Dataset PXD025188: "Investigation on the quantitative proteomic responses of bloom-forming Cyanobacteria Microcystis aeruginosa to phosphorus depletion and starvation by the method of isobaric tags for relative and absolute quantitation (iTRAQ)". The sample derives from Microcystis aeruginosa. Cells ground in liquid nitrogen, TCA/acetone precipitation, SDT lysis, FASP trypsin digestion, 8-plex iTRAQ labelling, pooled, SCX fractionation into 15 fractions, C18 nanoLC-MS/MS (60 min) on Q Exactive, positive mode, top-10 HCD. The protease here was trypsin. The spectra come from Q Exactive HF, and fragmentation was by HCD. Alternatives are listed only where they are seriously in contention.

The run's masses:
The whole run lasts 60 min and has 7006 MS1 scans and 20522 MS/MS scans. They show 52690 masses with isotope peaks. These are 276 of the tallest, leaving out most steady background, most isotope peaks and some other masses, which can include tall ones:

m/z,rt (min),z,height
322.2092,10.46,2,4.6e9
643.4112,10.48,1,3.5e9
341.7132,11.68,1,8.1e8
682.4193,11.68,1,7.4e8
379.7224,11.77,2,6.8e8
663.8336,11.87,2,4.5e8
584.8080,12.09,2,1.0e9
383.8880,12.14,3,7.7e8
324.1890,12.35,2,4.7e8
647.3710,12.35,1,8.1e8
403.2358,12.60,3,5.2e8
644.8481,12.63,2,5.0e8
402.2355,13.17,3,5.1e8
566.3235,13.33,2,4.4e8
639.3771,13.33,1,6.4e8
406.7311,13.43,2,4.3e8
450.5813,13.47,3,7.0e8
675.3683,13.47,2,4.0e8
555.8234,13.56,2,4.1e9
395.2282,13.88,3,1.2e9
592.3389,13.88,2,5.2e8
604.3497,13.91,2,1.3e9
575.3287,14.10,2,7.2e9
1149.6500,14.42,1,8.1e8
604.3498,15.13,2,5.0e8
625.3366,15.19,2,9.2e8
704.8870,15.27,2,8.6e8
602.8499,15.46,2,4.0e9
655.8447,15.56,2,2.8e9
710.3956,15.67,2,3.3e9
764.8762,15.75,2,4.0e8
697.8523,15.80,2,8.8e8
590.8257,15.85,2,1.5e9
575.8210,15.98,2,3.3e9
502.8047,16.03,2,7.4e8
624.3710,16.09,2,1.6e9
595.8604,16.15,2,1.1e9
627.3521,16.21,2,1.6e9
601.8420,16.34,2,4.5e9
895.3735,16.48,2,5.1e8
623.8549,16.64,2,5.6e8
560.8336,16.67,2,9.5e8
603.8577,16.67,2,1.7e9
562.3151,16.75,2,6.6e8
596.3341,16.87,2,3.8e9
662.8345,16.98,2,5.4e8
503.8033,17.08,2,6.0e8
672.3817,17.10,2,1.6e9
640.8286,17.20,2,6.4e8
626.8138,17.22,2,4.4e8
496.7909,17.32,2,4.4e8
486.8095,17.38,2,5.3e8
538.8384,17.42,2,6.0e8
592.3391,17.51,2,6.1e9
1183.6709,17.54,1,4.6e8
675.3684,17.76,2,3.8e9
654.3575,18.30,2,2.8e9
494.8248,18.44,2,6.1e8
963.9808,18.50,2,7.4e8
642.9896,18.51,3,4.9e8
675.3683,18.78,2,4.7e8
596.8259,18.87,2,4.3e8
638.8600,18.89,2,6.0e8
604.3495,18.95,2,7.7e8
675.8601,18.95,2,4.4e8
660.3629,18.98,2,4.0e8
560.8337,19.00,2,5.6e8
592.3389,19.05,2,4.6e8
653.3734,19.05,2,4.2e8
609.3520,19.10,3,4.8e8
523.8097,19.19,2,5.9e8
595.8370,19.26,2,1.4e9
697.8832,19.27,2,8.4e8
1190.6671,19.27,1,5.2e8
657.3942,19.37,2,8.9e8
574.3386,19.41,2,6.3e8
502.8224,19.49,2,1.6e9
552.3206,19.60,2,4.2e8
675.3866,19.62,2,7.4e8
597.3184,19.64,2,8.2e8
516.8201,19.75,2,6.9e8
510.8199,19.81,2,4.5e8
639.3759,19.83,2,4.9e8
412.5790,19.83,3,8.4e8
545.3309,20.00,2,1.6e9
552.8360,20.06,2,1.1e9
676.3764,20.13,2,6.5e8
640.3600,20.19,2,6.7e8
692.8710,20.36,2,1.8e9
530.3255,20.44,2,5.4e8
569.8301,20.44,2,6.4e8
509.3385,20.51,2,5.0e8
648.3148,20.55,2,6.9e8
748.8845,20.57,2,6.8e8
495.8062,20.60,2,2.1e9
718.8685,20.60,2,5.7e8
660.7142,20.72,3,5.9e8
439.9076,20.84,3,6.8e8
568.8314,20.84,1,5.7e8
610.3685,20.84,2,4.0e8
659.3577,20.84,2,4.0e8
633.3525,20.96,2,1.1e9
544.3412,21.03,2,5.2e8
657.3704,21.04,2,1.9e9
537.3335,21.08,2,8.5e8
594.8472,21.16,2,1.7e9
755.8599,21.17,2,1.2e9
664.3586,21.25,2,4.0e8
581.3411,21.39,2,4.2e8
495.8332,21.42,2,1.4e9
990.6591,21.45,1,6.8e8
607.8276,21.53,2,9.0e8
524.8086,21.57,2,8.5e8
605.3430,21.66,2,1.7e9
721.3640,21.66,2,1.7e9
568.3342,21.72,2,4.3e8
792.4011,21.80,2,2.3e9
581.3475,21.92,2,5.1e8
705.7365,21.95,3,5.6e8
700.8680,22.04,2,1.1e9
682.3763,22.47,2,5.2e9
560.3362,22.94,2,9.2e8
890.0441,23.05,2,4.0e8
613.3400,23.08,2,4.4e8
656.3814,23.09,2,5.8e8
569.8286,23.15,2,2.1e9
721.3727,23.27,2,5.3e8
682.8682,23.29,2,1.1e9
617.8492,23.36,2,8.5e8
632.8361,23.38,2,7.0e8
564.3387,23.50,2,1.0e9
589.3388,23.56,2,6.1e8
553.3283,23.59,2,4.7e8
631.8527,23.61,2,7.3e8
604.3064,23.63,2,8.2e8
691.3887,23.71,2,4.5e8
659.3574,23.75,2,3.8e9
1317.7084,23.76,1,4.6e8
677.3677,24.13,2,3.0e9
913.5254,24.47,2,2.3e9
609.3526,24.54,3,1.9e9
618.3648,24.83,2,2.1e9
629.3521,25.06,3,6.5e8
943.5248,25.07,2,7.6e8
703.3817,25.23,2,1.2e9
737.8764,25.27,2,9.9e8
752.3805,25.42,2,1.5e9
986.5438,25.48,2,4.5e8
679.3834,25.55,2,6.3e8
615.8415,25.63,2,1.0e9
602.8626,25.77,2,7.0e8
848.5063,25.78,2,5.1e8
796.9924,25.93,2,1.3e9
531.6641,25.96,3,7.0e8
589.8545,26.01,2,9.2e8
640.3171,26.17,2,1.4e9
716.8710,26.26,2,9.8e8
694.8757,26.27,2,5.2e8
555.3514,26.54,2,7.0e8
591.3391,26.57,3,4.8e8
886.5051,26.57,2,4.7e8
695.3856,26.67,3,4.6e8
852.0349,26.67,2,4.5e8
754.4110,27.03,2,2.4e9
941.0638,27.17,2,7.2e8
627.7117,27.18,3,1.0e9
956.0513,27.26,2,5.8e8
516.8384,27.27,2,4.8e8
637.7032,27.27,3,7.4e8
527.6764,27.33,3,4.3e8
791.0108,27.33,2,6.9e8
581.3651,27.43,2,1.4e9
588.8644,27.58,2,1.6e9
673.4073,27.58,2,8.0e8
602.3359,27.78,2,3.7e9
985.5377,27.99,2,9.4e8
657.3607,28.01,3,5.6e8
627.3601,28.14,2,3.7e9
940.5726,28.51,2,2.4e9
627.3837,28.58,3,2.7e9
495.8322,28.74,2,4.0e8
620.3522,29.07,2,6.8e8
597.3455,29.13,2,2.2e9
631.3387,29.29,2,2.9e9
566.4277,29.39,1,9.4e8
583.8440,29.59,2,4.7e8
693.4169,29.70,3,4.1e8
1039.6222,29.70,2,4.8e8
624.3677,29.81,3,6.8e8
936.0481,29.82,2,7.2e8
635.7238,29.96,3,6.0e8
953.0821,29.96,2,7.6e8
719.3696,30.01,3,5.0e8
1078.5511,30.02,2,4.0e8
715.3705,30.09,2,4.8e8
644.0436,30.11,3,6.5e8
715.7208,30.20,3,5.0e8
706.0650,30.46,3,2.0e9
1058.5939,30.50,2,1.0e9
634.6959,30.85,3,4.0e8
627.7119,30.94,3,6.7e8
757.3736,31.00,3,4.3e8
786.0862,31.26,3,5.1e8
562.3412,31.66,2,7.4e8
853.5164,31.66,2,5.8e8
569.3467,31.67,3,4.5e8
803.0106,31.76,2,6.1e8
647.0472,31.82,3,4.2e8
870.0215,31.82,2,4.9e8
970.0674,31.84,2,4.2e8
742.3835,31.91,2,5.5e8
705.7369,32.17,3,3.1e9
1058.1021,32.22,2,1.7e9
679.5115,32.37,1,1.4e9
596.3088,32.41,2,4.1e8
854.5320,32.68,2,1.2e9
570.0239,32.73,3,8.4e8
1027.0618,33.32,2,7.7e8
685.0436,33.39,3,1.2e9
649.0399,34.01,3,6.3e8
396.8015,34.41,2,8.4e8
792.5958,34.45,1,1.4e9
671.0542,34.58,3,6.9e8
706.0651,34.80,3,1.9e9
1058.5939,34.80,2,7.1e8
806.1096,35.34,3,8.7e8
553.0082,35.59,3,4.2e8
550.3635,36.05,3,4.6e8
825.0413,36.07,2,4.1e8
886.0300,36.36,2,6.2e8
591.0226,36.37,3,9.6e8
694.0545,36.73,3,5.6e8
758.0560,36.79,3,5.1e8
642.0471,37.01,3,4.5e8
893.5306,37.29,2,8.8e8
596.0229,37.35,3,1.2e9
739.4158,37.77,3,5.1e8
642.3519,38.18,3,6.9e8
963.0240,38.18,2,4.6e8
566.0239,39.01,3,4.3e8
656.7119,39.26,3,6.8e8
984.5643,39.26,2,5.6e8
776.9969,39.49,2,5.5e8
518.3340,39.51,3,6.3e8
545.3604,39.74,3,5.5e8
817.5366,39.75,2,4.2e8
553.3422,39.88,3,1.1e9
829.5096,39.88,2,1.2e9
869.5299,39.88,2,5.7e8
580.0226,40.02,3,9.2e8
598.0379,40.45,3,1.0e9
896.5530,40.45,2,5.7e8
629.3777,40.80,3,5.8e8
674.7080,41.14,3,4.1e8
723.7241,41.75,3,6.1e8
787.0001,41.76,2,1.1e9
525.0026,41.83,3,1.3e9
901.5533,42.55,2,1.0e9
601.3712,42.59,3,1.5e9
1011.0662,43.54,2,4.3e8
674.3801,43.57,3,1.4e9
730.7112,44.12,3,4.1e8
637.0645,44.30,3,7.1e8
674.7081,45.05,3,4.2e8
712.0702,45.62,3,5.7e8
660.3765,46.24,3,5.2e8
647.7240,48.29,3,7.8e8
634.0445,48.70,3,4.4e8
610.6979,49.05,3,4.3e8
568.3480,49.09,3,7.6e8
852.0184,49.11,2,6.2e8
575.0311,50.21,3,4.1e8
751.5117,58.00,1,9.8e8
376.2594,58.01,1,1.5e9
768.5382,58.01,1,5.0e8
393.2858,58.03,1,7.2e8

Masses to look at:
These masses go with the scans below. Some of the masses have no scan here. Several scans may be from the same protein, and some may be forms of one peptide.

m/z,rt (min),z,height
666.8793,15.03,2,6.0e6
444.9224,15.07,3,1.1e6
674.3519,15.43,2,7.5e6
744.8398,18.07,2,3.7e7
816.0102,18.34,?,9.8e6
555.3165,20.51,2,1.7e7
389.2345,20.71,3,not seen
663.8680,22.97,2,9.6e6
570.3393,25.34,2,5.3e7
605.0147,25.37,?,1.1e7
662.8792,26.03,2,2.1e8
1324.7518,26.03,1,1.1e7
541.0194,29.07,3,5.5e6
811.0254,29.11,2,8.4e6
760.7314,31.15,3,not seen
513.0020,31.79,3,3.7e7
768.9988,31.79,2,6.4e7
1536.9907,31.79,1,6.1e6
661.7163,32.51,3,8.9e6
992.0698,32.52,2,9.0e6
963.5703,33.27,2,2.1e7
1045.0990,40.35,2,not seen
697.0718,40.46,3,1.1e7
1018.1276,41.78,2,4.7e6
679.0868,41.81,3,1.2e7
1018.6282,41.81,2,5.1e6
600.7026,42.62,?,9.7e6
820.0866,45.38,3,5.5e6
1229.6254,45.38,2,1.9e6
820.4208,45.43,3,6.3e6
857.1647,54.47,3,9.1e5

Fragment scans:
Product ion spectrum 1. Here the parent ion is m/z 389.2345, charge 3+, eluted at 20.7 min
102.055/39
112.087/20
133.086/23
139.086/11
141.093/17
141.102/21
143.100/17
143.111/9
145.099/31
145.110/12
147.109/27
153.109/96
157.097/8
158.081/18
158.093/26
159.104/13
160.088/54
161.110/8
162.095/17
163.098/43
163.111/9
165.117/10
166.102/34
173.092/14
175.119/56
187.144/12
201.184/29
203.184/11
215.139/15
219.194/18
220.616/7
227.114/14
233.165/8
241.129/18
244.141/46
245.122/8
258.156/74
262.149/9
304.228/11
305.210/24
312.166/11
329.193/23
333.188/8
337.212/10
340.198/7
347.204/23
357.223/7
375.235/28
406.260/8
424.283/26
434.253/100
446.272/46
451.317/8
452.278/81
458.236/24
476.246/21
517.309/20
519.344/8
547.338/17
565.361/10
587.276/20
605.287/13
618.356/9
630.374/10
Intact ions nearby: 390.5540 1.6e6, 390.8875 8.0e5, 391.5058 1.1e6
Best match: [iTRAQ8plex]-ELTAALSR as its M+1 isotope
Est. probability: 0.99
Other possibilities: n/a
From: Large ribosomal subunit protein uL4 (rplD, B0JI02)
Explained peaks: 102.055 immonium E, 112.087 immonium R-17, 158.093 y1-17, 175.119 y1, 244.141 y2-18, 245.122 y2-17, 262.149 y2, 305.210 cleaved tag, 357.223 y3-18, 375.235 y3, 406.260 a1, 434.253 b1, 446.272 y4, 517.309 y5, 519.344 a2, 547.338 b2, 618.356 y6, 630.374 b3-18

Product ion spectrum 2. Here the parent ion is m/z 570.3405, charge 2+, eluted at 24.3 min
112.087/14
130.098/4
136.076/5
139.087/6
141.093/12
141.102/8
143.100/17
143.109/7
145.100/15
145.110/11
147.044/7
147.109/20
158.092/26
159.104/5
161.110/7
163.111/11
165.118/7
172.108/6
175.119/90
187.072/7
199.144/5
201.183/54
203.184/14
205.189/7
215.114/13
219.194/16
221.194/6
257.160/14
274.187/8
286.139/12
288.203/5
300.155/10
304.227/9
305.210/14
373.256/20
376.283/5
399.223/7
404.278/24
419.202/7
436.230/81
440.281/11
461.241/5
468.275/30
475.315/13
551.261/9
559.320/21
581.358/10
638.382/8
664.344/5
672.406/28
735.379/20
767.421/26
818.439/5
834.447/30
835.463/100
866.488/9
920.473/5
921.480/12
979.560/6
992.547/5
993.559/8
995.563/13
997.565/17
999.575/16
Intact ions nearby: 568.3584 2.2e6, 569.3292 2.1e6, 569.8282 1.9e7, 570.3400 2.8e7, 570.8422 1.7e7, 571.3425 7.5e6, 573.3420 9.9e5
Best match: [iTRAQ8plex]-YLGEVVR
Est. probability: 0.99
Other possibilities: n/a
From: Large ribosomal subunit protein uL6 (rplF, B0JHY9)
Explained peaks: 112.087 immonium R-17, 136.076 immonium Y, 158.092 y1-17, 175.119 y1, 257.160 y2-17, 274.187 y2, 286.139 GEV internal, 300.155 LGE internal, 373.256 y3, 399.223 LGEV internal, 440.281 a1, 468.275 b1, 559.320 y5, 581.358 b2, 638.382 b3, 672.406 y6, 767.421 b4, 866.488 b5

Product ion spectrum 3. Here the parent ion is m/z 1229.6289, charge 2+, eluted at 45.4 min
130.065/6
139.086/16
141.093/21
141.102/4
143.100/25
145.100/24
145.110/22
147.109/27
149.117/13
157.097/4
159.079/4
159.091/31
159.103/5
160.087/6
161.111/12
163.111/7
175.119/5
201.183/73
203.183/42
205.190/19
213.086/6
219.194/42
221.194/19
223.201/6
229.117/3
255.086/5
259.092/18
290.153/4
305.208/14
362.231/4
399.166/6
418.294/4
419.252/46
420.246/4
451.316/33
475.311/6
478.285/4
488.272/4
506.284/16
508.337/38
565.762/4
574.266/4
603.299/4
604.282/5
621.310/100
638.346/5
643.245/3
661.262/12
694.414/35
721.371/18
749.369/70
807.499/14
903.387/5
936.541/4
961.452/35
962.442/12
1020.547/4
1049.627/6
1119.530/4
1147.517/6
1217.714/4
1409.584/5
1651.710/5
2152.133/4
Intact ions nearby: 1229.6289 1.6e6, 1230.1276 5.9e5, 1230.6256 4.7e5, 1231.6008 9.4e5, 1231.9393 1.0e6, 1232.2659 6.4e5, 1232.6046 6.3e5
Best match: [iTRAQ8plex]-NSDQPDWFDLEIWGK[iTRAQ8plex]
Est. probability: 0.99
Other possibilities: n/a
From: Single-stranded DNA-binding protein (ssb, B0JQ04)
Explained peaks: 159.091 immonium W, 213.086 PD internal, 229.117 DL internal, 305.208 cleaved tag, 399.166 PDW internal, 419.252 b1, 451.316 y1, 478.285 a2, 488.272 b2-18, 506.284 b2, 508.337 y2, 603.299 b3-18, 604.282 b3-17, 621.310 b3, 661.262 PDWFD internal, 694.414 y3, 721.371 a4, 749.369 b4, 807.499 y4, 936.541 y5, 961.452 b6, 1049.627 y6, 1119.530 a7, 1147.517 b7

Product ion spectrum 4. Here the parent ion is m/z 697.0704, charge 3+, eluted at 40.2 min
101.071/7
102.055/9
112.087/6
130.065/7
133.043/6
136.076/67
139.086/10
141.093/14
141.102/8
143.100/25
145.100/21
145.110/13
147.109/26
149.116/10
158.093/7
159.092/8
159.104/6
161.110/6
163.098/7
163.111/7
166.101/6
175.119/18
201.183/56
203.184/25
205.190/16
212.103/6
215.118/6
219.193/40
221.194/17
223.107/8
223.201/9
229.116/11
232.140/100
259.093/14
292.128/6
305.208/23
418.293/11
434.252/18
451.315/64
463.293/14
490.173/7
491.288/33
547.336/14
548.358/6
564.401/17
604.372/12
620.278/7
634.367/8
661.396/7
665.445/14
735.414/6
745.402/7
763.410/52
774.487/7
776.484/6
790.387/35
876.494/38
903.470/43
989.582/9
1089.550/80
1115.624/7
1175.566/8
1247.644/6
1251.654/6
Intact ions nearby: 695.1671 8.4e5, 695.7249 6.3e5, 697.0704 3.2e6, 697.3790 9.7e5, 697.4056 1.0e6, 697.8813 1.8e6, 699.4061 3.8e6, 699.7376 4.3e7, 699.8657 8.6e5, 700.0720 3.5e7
Best match: [iTRAQ8plex]-ELSELIGSYQTLK[iTRAQ8plex]
Est. probability: 0.99
Other possibilities: n/a
From: magnesium chelatase (chlH, B0JSZ7)
Explained peaks: 101.071 immonium Q, 102.055 immonium E, 136.076 immonium Y, 305.208 cleaved tag, 434.252 b1, 451.315 y1, 547.336 b2, 564.401 y2, 634.367 b3, 665.445 y3, 735.414 a4, 745.402 b4-18, 763.410 b4, 776.484 y4-17, 876.494 b5, 989.582 b6, 1115.624 b8-18

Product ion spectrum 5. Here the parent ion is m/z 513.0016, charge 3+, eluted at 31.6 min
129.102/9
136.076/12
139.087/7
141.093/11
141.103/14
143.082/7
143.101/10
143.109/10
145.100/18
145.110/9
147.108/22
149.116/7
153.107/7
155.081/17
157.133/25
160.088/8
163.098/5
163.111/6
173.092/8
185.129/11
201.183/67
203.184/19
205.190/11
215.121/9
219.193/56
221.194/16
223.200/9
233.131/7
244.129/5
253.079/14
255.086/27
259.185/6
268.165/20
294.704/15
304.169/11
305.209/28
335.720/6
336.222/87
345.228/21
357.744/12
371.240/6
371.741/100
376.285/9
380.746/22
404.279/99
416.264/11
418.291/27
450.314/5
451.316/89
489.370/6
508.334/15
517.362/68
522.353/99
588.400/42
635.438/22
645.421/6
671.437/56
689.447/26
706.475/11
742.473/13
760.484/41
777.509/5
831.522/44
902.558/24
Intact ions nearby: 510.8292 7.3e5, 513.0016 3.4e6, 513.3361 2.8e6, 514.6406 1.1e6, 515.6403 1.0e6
Best match: [iTRAQ8plex]-VIATAAALAK[iTRAQ8plex]
Est. probability: 0.99
Other possibilities: n/a
From: Large ribosomal subunit protein uL4 (rplD, B0JI02)
Explained peaks: 143.082 AA internal, 155.081 AT-18 internal, 157.133 IA-28 internal, 173.092 AT internal, 185.129 IA internal, 244.129 ATA internal, 305.209 cleaved tag, 345.228 y4-17(2+), 376.285 a1, 380.746 y5-17(2+), 404.279 b1, 416.264 y6-17(2+), 451.316 y1, 489.370 a2, 517.362 b2, 522.353 y2, 588.400 b3, 635.438 y3, 671.437 b4-18, 689.447 b4, 706.475 y4, 742.473 b5-18, 760.484 b5, 777.509 y5, 831.522 b6, 902.558 b7

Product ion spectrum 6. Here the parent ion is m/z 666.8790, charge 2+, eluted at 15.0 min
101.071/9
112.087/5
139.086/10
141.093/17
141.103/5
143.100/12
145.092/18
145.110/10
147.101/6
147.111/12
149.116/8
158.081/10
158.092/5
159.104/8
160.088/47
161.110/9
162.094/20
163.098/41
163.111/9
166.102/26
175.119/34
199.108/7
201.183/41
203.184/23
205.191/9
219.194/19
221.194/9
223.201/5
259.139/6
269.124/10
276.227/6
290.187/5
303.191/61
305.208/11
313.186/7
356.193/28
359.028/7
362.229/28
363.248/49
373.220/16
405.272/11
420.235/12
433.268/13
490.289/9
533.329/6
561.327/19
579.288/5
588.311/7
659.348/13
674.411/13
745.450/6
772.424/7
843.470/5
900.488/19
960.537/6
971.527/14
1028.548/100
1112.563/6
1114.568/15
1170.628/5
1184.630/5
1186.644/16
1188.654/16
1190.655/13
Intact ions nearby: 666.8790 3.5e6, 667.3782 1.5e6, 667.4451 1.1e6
Best match: [iTRAQ8plex]-GAGAIASQPTR
Est. probability: 0.99
Other possibilities: n/a
From: Fructokinase (MAE_08890, B0JQQ2)
Explained peaks: 101.071 immonium Q, 112.087 immonium R-17, 158.092 y1-17, 175.119 y1, 259.139 y2-17, 313.186 AGAI internal, 356.193 y3-17, 362.229 b1, 373.220 y3, 405.272 a2, 433.268 b2, 490.289 b3, 561.327 b4, 588.311 y5, 659.348 y6, 674.411 b5, 745.450 b6, 772.424 y7, 843.470 y8, 900.488 y9, 960.537 b8, 971.527 y10

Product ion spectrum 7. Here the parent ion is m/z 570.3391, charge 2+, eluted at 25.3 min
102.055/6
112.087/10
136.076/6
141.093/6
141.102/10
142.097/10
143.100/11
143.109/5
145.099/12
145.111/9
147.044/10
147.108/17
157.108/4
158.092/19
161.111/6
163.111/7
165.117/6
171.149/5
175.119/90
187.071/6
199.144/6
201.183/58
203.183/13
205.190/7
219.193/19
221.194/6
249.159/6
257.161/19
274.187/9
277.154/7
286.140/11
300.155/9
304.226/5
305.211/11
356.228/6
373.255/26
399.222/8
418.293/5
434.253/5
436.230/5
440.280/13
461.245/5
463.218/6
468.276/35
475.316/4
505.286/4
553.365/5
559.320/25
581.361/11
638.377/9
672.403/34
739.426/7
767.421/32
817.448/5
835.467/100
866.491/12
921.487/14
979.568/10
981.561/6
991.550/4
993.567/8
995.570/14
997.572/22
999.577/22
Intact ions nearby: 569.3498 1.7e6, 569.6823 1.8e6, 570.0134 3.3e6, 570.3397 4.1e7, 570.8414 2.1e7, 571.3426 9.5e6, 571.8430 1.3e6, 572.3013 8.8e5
Same precursor as scan 2. The peaks in common include scan 2's b3, b4, b5, y1, y2, y3, y5 and y6.
Best match: [iTRAQ8plex]-YLGEVVR
Est. probability: 0.99
Other possibilities: n/a
From: Large ribosomal subunit protein uL6 (rplF, B0JHY9)
Explained peaks: 102.055 immonium E, 112.087 immonium R-17, 136.076 immonium Y, 157.108 y1-18, 158.092 y1-17, 175.119 y1, 257.161 y2-17, 274.187 y2, 286.140 GEV internal, 300.155 LGE internal, 305.211 cleaved tag, 356.228 y3-17, 373.255 y3, 399.222 LGEV internal, 440.280 a1, 468.276 b1, 553.365 a2, 559.320 y5, 581.361 b2, 638.377 b3, 672.403 y6, 739.426 a4, 767.421 b4, 866.491 b5

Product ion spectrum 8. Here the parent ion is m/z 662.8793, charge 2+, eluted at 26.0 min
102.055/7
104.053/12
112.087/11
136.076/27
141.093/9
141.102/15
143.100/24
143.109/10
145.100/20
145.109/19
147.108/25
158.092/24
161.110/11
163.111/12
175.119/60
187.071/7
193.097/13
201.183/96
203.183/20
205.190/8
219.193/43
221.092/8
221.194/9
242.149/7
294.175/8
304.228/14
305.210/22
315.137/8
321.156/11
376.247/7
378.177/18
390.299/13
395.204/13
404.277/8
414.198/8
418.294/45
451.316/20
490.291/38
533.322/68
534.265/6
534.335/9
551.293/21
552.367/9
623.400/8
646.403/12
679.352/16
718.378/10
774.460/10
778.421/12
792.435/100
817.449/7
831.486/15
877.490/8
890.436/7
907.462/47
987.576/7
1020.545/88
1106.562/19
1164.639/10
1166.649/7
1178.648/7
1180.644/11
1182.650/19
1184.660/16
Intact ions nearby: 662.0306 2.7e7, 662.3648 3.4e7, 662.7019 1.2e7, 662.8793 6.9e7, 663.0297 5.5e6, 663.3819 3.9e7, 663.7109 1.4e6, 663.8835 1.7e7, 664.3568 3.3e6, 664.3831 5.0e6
Best match: [iTRAQ8plex]-LDIQGVGYR
Est. probability: 0.99
Other possibilities: n/a
From: Large ribosomal subunit protein uL6 (rplF, B0JHY9)
Explained peaks: 112.087 immonium R-17, 136.076 immonium Y, 158.092 y1-17, 175.119 y1, 193.097 GY-28 internal, 221.092 GY internal, 242.149 IQ internal, 305.210 cleaved tag, 321.156 y2-17, 378.177 y3-17, 390.299 a1, 395.204 y3, 414.198 DIQG internal, 418.294 b1, 533.322 b2, 534.265 y5-17, 551.293 y5, 646.403 b3, 679.352 y6, 774.460 b4, 792.435 y7, 831.486 b5, 890.436 y8-17, 907.462 y8, 987.576 b7

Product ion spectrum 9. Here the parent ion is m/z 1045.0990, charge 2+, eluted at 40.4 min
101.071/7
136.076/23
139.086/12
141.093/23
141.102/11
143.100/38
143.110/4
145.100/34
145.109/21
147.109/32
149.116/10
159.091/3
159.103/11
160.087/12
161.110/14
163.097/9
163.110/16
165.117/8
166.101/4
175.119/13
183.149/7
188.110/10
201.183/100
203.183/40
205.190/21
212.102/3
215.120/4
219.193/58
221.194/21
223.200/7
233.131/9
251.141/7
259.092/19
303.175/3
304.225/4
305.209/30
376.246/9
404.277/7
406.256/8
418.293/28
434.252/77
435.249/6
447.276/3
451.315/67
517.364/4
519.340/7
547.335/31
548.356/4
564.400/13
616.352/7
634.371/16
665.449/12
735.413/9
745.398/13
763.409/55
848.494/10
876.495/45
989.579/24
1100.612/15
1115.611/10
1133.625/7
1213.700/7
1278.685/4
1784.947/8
Same neutral mass as scan 4, in a different charge state and at about the same time. The peaks in common include that scan's b2, b3, b4, b5, b6, y1, y2 and y3.
Best match: [iTRAQ8plex]-ELSELIGSYQTLK[iTRAQ8plex]
Est. probability: 0.99
Other possibilities: n/a
From: magnesium chelatase (chlH, B0JSZ7)
Explained peaks: 101.071 immonium Q, 136.076 immonium Y, 305.209 cleaved tag, 406.256 a1, 434.252 b1, 451.315 y1, 519.340 a2, 547.335 b2, 564.400 y2, 616.352 b3-18, 634.371 b3, 665.449 y3, 735.413 a4, 745.398 b4-18, 763.409 b4, 848.494 a5, 876.495 b5, 989.579 b6, 1100.612 y7, 1115.611 b8-18, 1133.625 b8, 1213.700 y8, 1278.685 b9-18

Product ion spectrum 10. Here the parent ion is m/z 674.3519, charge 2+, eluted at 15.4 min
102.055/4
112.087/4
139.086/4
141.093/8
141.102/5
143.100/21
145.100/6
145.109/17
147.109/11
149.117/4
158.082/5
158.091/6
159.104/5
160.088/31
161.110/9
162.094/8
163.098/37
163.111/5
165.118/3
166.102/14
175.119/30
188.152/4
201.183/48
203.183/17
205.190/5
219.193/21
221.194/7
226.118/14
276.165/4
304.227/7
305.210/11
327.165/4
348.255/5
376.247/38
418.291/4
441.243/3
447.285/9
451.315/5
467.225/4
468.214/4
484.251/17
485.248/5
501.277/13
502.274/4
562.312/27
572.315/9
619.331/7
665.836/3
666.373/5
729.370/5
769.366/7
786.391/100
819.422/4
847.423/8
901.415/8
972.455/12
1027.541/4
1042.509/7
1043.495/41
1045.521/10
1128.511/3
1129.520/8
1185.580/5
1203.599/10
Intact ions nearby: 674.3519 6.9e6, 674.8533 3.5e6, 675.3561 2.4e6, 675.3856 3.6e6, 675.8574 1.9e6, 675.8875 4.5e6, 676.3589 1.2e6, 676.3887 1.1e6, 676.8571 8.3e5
Best match: [iTRAQ8plex]-AADGPMPQTR
Est. probability: 0.99
Other possibilities: n/a
From: Elongation factor Tu (tuf, B0JSE0)
Explained peaks: 112.087 immonium R-17, 158.091 y1-17, 175.119 y1, 276.165 y2, 305.210 cleaved tag, 327.165 PQT internal, 348.255 a1, 376.247 b1, 447.285 b2, 484.251 y4-17, 501.277 y4, 562.312 b3, 619.331 b4, 665.836 p-17(2+), 729.370 y6, 769.366 y7-17, 786.391 y7, 847.423 b6, 901.415 y8, 972.455 y9

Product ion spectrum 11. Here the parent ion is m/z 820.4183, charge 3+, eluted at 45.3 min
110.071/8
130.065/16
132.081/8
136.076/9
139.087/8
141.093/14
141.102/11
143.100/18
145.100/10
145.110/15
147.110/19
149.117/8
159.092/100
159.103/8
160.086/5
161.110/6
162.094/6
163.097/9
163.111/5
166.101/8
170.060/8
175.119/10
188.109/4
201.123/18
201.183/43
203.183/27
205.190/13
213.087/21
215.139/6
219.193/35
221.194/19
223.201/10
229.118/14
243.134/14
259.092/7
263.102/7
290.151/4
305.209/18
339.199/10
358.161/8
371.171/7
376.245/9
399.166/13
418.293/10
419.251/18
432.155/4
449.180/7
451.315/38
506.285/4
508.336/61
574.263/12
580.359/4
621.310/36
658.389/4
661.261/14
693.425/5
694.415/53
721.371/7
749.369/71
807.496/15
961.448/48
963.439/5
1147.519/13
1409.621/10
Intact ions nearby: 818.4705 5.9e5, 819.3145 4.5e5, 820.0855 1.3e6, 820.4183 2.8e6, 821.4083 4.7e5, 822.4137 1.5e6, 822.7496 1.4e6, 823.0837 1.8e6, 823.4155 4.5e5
Best match: [iTRAQ8plex]-NSDQPDWFDLEIWGK[iTRAQ8plex] as its M+1 isotope
Est. probability: 0.99
Other possibilities: n/a
From: Single-stranded DNA-binding protein (ssb, B0JQ04)
Explained peaks: 159.092 immonium W, 201.123 DL-28 internal, 213.087 PD internal, 215.139 LE-28 internal, 229.118 DL internal, 243.134 LE internal, 263.102 FD internal, 305.209 cleaved tag, 339.199 y3-17(2+), 358.161 DLE internal, 399.166 PDW internal, 419.251 b1, 449.180 DWF internal, 451.315 y1, 506.285 b2, 508.336 y2, 621.310 b3, 661.261 PDWFD internal, 694.415 y3, 721.371 a4, 749.369 b4, 807.496 y4, 961.448 b6, 1147.519 b7, 1409.621 b9

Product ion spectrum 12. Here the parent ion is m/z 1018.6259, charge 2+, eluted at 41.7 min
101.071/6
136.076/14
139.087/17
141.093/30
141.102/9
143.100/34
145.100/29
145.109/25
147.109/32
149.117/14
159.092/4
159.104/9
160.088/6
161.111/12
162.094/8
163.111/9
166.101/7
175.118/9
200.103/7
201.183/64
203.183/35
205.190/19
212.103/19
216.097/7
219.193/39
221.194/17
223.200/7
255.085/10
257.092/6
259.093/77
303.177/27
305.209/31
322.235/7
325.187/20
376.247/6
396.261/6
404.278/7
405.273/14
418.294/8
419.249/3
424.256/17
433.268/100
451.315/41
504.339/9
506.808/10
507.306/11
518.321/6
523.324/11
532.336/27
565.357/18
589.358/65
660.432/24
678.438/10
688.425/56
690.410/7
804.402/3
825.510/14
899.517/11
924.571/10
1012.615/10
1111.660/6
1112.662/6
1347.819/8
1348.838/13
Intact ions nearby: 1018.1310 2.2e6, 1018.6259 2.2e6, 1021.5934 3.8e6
Best match: [iTRAQ8plex]-QVGVPNLVVFLNK[iTRAQ8plex] as its M+1 isotope
Est. probability: 0.99
Other possibilities: n/a
From: Elongation factor Tu (tuf, B0JSE0)
Explained peaks: 101.071 immonium Q, 305.209 cleaved tag, 325.187 PNL internal, 405.273 a1, 424.256 VPNL internal, 433.268 b1, 451.315 y1, 504.339 a2, 523.324 PNLVV internal, 532.336 b2, 565.357 y2, 589.358 b3, 660.432 y3-18, 678.438 y3, 688.425 b4, 825.510 y4, 899.517 b6, 924.571 y5, 1111.660 b8, 1112.662 b8 M+1, 1347.819 y9

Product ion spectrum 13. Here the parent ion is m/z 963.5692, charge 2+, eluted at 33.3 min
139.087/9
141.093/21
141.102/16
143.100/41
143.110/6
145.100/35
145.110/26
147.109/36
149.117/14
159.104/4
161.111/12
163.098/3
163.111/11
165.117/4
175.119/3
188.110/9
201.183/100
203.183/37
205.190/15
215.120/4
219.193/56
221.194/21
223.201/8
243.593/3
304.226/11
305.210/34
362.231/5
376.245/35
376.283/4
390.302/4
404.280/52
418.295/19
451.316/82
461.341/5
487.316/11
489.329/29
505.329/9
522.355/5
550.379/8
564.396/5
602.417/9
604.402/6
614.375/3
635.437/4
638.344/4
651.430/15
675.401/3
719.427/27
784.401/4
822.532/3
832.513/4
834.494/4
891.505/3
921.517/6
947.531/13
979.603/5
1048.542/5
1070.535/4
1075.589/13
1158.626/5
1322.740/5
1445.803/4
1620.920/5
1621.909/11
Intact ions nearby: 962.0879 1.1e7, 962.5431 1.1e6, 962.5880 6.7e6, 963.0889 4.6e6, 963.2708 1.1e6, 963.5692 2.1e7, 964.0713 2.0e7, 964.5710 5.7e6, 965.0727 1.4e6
Best match: [iTRAQ8plex]-VTVDIDGATVTVK[iTRAQ8plex]
Est. probability: 0.99
Other possibilities: n/a
From: Large ribosomal subunit protein uL6 (rplF, B0JHY9)
Explained peaks: 305.210 cleaved tag, 376.283 a1, 404.280 b1, 451.316 y1, 487.316 b2-18, 505.329 b2, 550.379 y2, 604.402 b3, 651.430 y3, 719.427 b4, 832.513 b5, 947.531 b6, 979.603 y7, 1075.589 b8, 1158.626 b9-18, 1322.740 y10

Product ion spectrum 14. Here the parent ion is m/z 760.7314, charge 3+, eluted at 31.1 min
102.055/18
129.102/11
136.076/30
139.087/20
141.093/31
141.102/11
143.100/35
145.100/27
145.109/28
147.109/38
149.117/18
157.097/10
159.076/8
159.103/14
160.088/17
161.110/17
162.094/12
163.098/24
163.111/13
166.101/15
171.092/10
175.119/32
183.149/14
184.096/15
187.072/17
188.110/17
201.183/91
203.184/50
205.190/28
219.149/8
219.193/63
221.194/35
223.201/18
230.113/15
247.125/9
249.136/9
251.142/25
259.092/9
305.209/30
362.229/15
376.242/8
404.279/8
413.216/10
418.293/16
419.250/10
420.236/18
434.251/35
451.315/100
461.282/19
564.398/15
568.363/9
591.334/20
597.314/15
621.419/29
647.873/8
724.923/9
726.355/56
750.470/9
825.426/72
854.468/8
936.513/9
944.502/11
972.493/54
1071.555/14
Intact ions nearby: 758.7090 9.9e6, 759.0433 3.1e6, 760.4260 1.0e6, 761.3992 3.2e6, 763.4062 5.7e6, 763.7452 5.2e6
Best match: [iTRAQ8plex]-EYEVFVASDGEEGLK[iTRAQ8plex]
Est. probability: 0.99
Other possibilities: n/a
From: Two-component response regulator (MAE_59040, B0JJ18)
Explained peaks: 102.055 immonium E, 136.076 immonium Y, 305.209 cleaved tag, 434.251 b1, 451.315 y1, 564.398 y2, 597.314 b2, 621.419 y3, 726.355 b3, 750.470 y4, 825.426 b4, 936.513 y6, 944.502 a5, 972.493 b5, 1071.555 b6

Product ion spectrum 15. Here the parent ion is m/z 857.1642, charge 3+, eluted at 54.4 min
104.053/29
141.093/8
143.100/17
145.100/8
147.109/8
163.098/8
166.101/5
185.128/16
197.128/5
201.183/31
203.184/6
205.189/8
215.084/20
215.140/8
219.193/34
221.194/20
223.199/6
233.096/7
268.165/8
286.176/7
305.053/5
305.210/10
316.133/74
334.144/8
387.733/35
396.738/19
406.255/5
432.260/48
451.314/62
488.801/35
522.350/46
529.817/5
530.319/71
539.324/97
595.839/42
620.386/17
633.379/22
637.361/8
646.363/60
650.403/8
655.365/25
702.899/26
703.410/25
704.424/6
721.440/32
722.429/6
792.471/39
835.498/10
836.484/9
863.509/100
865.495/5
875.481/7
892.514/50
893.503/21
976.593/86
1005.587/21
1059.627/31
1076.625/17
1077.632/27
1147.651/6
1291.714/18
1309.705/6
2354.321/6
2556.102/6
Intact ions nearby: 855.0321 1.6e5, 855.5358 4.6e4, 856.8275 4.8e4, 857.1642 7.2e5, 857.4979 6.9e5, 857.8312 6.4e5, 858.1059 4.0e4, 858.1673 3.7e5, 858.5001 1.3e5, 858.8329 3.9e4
Best match: [iTRAQ8plex]-TTLTAAITMTLAALGNAQAK[iTRAQ8plex]
Est. probability: 0.99
Other possibilities: n/a
From: Elongation factor Tu (tuf, B0JSE0)
Explained peaks: 104.053 immonium M, 185.128 AI internal, 305.210 cleaved tag, 406.255 b1, 451.314 y1, 522.350 y2, 620.386 b3, 633.379 y3-17, 650.403 y3, 703.410 b4-18, 704.424 y4-17, 721.440 b4, 792.471 b5, 835.498 y5, 863.509 b6, 875.481 y6-17, 892.514 y6, 976.593 b7, 1005.587 y7, 1059.627 b8-18, 1076.625 y8, 1077.632 b8, 1147.651 y9, 1291.714 b10-18, 1309.705 b10

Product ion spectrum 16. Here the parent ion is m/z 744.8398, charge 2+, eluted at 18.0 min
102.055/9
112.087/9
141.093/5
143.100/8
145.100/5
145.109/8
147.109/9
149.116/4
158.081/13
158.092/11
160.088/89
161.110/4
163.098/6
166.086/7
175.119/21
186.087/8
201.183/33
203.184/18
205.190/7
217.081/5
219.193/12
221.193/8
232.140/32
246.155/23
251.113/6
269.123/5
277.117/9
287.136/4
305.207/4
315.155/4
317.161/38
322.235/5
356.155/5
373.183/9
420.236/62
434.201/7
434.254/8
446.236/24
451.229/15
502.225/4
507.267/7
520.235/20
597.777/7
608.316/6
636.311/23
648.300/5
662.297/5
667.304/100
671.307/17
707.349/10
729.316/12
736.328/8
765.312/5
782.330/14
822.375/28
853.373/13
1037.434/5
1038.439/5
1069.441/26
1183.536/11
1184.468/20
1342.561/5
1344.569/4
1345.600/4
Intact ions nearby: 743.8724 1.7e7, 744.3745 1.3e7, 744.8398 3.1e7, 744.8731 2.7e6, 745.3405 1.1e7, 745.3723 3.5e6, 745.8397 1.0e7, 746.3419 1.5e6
Best match: [iTRAQ8plex]-DSEAN[Deamidated]SEREF
Est. probability: 0.99
Other possibilities: n/a
From: Single-stranded DNA-binding protein (ssb, B0JQ04)
Explained peaks: 102.055 immonium E, 112.087 immonium R-17, 166.086 y1, 277.117 y2-18, 373.183 SER internal, 420.236 b1, 434.201 y3-17, 451.229 y3, 502.225 SERE internal, 507.267 b2, 597.777 b8(2+), 608.316 a3, 636.311 b3, 662.297 b9(2+), 667.304 y5, 707.349 b4, 736.328 p-17(2+), 765.312 y6-17, 782.330 y6, 822.375 b5, 853.373 y7, 1038.439 b7, 1069.441 y9

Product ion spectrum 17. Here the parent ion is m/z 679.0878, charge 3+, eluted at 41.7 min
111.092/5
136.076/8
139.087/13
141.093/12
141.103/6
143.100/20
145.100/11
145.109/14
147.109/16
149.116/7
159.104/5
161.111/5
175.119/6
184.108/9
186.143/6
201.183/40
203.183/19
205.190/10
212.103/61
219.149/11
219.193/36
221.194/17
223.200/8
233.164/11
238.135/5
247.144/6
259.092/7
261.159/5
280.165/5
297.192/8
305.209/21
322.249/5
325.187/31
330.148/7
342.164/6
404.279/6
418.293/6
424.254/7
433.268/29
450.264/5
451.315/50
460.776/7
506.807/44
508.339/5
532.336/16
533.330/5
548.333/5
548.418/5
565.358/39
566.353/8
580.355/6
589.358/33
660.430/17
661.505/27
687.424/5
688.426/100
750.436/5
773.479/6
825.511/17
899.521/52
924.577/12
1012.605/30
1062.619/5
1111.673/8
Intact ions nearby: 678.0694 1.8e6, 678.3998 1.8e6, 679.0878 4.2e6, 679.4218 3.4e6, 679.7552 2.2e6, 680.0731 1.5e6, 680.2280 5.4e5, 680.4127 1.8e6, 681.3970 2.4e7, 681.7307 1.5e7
Best match: [iTRAQ8plex]-QVGVPNLVVFLNK[iTRAQ8plex]
Est. probability: 0.99
Other possibilities: n/a
From: Elongation factor Tu (tuf, B0JSE0)
Explained peaks: 305.209 cleaved tag, 325.187 PNL internal, 424.254 VPNL internal, 433.268 b1, 451.315 y1, 532.336 b2, 548.333 y2-17, 565.358 y2, 589.358 b3, 660.430 y3-18, 688.426 b4, 825.511 y4, 899.521 b6, 924.577 y5, 1012.605 b7, 1111.673 b8

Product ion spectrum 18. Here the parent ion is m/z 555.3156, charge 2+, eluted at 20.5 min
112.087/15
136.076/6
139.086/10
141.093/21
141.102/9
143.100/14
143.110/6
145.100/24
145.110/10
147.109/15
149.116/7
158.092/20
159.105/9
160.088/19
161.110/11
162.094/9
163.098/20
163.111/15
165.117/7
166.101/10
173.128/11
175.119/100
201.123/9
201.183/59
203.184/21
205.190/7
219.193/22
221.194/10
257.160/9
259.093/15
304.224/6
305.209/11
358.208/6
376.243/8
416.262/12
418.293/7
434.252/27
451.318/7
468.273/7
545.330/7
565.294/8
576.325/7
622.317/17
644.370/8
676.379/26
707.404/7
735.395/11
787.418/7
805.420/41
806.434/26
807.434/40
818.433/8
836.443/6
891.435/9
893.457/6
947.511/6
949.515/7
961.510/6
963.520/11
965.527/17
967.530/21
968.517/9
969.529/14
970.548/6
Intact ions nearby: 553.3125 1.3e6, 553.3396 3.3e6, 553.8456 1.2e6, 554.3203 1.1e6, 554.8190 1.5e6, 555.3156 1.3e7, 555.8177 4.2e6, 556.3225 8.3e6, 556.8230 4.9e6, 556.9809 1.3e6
Best match: [iTRAQ8plex]-EMGLTVR
Est. probability: 0.99
Other possibilities: n/a
From: magnesium chelatase (chlH, B0JSZ7)
Explained peaks: 112.087 immonium R-17, 158.092 y1-17, 175.119 y1, 257.160 y2-17, 305.209 cleaved tag, 358.208 y3-17, 434.252 b1, 565.294 b2, 622.317 b3, 676.379 y6, 707.404 a4, 735.395 b4, 818.433 b5-18, 836.443 b5

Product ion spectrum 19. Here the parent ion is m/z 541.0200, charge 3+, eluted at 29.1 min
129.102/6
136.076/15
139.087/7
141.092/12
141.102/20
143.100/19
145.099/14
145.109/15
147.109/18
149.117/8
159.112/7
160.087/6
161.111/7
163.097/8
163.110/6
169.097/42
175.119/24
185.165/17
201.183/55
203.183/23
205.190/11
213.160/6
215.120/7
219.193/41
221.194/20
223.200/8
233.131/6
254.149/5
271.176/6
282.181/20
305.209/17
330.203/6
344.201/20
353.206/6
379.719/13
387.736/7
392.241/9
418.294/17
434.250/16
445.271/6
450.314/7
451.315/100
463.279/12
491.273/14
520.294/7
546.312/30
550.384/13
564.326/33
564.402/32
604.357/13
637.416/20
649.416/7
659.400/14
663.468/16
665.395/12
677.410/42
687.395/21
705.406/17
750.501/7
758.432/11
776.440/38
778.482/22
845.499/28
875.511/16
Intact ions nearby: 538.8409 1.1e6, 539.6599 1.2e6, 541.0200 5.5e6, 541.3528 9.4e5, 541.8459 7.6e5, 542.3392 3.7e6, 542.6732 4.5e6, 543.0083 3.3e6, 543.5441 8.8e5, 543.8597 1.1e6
Best match: [iTRAQ8plex]-SATIPAIVIK[iTRAQ8plex]
Est. probability: 0.99
Other possibilities: n/a
From: SWIM-type domain-containing protein (MAE_03380, B0JMZ6)
Explained peaks: 282.181 IPA internal, 305.209 cleaved tag, 392.241 b1, 445.271 b2-18, 451.315 y1, 463.279 b2, 546.312 b3-18, 564.326 b3, 564.402 y2, 649.416 a4, 659.400 b4-18, 663.468 y3, 677.410 b4, 845.499 b6

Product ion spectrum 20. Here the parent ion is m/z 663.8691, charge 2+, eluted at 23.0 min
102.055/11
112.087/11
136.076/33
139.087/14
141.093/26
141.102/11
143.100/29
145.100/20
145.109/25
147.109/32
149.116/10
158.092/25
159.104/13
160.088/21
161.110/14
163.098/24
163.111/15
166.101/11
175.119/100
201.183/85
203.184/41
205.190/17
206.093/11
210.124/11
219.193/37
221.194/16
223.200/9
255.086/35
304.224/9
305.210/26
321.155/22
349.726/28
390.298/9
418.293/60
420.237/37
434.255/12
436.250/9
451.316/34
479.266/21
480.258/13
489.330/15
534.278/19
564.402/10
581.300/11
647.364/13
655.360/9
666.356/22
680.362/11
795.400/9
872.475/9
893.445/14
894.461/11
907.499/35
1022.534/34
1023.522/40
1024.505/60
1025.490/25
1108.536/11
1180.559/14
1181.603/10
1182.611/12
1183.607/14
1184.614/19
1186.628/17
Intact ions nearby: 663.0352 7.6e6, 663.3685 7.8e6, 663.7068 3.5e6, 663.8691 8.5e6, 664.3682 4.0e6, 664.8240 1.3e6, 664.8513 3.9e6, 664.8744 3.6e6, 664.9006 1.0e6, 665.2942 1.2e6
Best match: [iTRAQ8plex]-DNIVGSVYR
Est. probability: 0.99
Other possibilities: n/a
From: magnesium chelatase (chlH, B0JSZ7)
Explained peaks: 112.087 immonium R-17, 136.076 immonium Y, 158.092 y1-17, 175.119 y1, 305.210 cleaved tag, 321.155 y2-17, 420.237 b1, 534.278 b2, 581.300 y5, 647.364 b3, 655.360 p-17(2+), 680.362 y6, 872.475 b6-18, 907.499 y8

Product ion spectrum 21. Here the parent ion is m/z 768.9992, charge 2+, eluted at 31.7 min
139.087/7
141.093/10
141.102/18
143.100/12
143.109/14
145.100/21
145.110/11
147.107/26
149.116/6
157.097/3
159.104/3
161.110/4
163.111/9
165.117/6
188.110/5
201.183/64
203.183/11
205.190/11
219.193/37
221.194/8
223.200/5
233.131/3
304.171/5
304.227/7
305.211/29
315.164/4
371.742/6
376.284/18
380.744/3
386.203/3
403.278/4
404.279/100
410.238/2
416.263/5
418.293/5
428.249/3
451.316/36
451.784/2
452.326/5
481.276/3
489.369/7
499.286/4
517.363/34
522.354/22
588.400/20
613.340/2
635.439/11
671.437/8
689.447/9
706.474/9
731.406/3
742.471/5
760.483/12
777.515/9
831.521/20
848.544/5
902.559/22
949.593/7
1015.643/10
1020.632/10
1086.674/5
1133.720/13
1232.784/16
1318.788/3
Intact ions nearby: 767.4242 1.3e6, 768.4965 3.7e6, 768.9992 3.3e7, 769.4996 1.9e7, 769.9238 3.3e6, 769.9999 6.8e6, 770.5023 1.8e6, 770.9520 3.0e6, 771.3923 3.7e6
The same neutral mass as scan 5, in a different charge state and at about the same time. Shared peaks include that scan's b5, b6, b7, y1, y2, y3, y4 and y5.
Best match: [iTRAQ8plex]-VIATAAALAK[iTRAQ8plex]
Est. probability: 0.99
Other possibilities: n/a
From: Large ribosomal subunit protein uL4 (rplD, B0JI02)
Explained peaks: 305.211 cleaved tag, 315.164 ATAA internal, 376.284 a1, 380.744 y5-17(2+), 404.279 b1, 416.263 y6-17(2+), 451.316 y1, 489.369 a2, 517.363 b2, 522.354 y2, 588.400 b3, 635.439 y3, 671.437 b4-18, 689.447 b4, 706.474 y4, 742.471 b5-18, 760.483 b5, 777.515 y5, 831.521 b6, 848.544 y6, 902.559 b7, 949.593 y7, 1015.643 b8, 1020.632 y8, 1086.674 b9, 1133.720 y9

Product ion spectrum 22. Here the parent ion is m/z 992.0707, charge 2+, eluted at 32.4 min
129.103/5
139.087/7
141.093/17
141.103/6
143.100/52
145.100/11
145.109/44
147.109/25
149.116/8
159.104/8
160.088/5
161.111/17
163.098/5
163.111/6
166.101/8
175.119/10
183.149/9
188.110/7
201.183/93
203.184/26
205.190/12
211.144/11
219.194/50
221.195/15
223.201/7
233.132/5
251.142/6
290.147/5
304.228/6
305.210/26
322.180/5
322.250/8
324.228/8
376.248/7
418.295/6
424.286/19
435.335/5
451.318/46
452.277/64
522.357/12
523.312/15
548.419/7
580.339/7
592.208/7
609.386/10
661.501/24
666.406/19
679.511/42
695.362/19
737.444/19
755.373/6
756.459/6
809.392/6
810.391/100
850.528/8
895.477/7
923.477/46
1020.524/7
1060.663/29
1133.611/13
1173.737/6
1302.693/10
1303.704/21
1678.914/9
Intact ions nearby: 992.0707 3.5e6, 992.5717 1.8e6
Best match: [iTRAQ8plex]-FAGDDIPIIAGSAK[iTRAQ8plex]
Est. probability: 0.99
Other possibilities: n/a
From: Elongation factor Tu (tuf, B0JSE0)
Explained peaks: 305.210 cleaved tag, 324.228 IPI internal, 424.286 a1, 451.318 y1, 452.277 b1, 522.357 y2, 523.312 b2, 580.339 b3, 609.386 y3, 666.406 y4, 695.362 b4, 737.444 y5, 810.391 b5, 850.528 y6, 895.477 a6, 923.477 b6, 1020.524 b7, 1060.663 y8, 1133.611 b8, 1173.737 y9

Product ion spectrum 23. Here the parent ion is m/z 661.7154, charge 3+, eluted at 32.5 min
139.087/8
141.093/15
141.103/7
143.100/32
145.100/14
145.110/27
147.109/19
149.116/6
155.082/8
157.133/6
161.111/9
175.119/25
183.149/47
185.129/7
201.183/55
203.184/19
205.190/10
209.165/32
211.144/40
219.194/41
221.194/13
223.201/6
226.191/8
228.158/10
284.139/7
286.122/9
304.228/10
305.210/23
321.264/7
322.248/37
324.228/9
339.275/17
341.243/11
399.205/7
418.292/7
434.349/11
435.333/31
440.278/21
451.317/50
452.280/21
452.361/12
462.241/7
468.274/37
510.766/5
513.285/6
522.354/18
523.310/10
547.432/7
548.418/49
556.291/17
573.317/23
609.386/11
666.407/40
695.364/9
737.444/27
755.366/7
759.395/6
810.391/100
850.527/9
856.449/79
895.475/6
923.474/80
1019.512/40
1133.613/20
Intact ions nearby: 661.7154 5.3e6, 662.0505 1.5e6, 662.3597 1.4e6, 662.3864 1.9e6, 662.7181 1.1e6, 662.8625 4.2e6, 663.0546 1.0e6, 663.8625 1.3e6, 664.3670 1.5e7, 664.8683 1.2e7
Same neutral mass as scan 22, in a different charge state and at about the same time. The peaks in common include that scan's b6, b8, y1, y2, y3, y4, y5 and y6.
Best match: [iTRAQ8plex]-FAGDDIPIIAGSAK[iTRAQ8plex]
Est. probability: 0.99
Other possibilities: n/a
From: Elongation factor Tu (tuf, B0JSE0)
Explained peaks: 305.210 cleaved tag, 324.228 IPI internal, 451.317 y1, 452.280 b1, 522.354 y2, 609.386 y3, 666.407 y4, 695.364 b4, 737.444 y5, 810.391 b5, 850.527 y6, 895.475 a6, 923.474 b6, 1133.613 b8

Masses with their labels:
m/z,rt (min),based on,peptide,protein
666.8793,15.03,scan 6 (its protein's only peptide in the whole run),[iTRAQ8plex]-GAGAIASQPTR,Fructokinase (B0JQQ2) (rests on one peptide)
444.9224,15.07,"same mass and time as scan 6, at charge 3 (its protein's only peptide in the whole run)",[iTRAQ8plex]-GAGAIASQPTR,Fructokinase (B0JQQ2) (rests on one peptide)
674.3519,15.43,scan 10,[iTRAQ8plex]-AADGPMPQTR,tuf
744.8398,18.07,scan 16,[iTRAQ8plex]-DSEAN[Deamidated]SEREF,ssb
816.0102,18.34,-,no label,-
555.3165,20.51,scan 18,[iTRAQ8plex]-EMGLTVR,chlH
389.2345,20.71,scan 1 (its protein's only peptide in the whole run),[iTRAQ8plex]-ELTAALSR as its M+1 isotope,rplD (rests on one peptide)
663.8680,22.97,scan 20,[iTRAQ8plex]-DNIVGSVYR,chlH
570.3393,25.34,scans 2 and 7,[iTRAQ8plex]-YLGEVVR,rplF
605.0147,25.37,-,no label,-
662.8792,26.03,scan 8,[iTRAQ8plex]-LDIQGVGYR,rplF
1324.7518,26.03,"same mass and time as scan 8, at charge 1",[iTRAQ8plex]-LDIQGVGYR,rplF
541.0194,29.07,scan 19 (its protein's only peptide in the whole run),[iTRAQ8plex]-SATIPAIVIK[iTRAQ8plex],SWIM-type domain-containing protein (B0JMZ6) (rests on one peptide)
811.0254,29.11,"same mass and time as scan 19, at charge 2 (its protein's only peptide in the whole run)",[iTRAQ8plex]-SATIPAIVIK[iTRAQ8plex],SWIM-type domain-containing protein (B0JMZ6) (rests on one peptide)
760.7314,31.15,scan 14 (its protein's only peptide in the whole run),[iTRAQ8plex]-EYEVFVASDGEEGLK[iTRAQ8plex],Two-component response regulator (B0JJ18) (rests on one peptide)
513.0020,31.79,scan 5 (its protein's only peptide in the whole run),[iTRAQ8plex]-VIATAAALAK[iTRAQ8plex],rplD (rests on one peptide)
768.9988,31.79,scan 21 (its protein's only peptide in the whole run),[iTRAQ8plex]-VIATAAALAK[iTRAQ8plex],rplD (rests on one peptide)
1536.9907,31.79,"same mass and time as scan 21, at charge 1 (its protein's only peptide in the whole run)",[iTRAQ8plex]-VIATAAALAK[iTRAQ8plex],rplD (rests on one peptide)
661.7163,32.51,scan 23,[iTRAQ8plex]-FAGDDIPIIAGSAK[iTRAQ8plex],tuf
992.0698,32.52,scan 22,[iTRAQ8plex]-FAGDDIPIIAGSAK[iTRAQ8plex],tuf
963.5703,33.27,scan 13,[iTRAQ8plex]-VTVDIDGATVTVK[iTRAQ8plex],rplF
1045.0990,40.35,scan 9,[iTRAQ8plex]-ELSELIGSYQTLK[iTRAQ8plex],chlH
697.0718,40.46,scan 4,[iTRAQ8plex]-ELSELIGSYQTLK[iTRAQ8plex],chlH
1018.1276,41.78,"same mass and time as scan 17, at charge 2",[iTRAQ8plex]-QVGVPNLVVFLNK[iTRAQ8plex],tuf
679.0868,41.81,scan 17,[iTRAQ8plex]-QVGVPNLVVFLNK[iTRAQ8plex],tuf
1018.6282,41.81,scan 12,[iTRAQ8plex]-QVGVPNLVVFLNK[iTRAQ8plex] as its M+1 isotope,tuf
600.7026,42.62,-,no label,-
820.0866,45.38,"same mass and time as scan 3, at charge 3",[iTRAQ8plex]-NSDQPDWFDLEIWGK[iTRAQ8plex],ssb
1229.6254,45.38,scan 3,[iTRAQ8plex]-NSDQPDWFDLEIWGK[iTRAQ8plex],ssb
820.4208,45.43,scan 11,[iTRAQ8plex]-NSDQPDWFDLEIWGK[iTRAQ8plex] as its M+1 isotope,ssb
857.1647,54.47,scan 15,[iTRAQ8plex]-TTLTAAITMTLAALGNAQAK[iTRAQ8plex],tuf

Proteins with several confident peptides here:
- Scans 1, 5 and 21: 2 peptides of Large ribosomal subunit protein uL4 (rplD, B0JI02). These scans cover residues 138-145 and 194-203 of its 210 residues.
- Scans 2, 7, 8 and 13: 3 peptides of Large ribosomal subunit protein uL6 (rplF, B0JHY9). These scans cover residues 15-27, 87-95 and 164-170 of its 189 residues.
- Scans 3, 11 and 16: 2 peptides of Single-stranded DNA-binding protein (ssb, B0JQ04). These scans cover residues 40-54 and 107-116 of its 116 residues.
- Scans 4, 9, 18 and 20: 3 peptides of magnesium chelatase (chlH, B0JSZ7). These scans cover residues 688-700, 741-749 and 1079-1085 of its 1328 residues.
- Scans 10, 12, 15, 17, 22 and 23: 4 peptides of Elongation factor Tu (tuf, B0JSE0). These scans cover residues 26-45, 108-117, 125-137 and 163-176 of its 409 residues.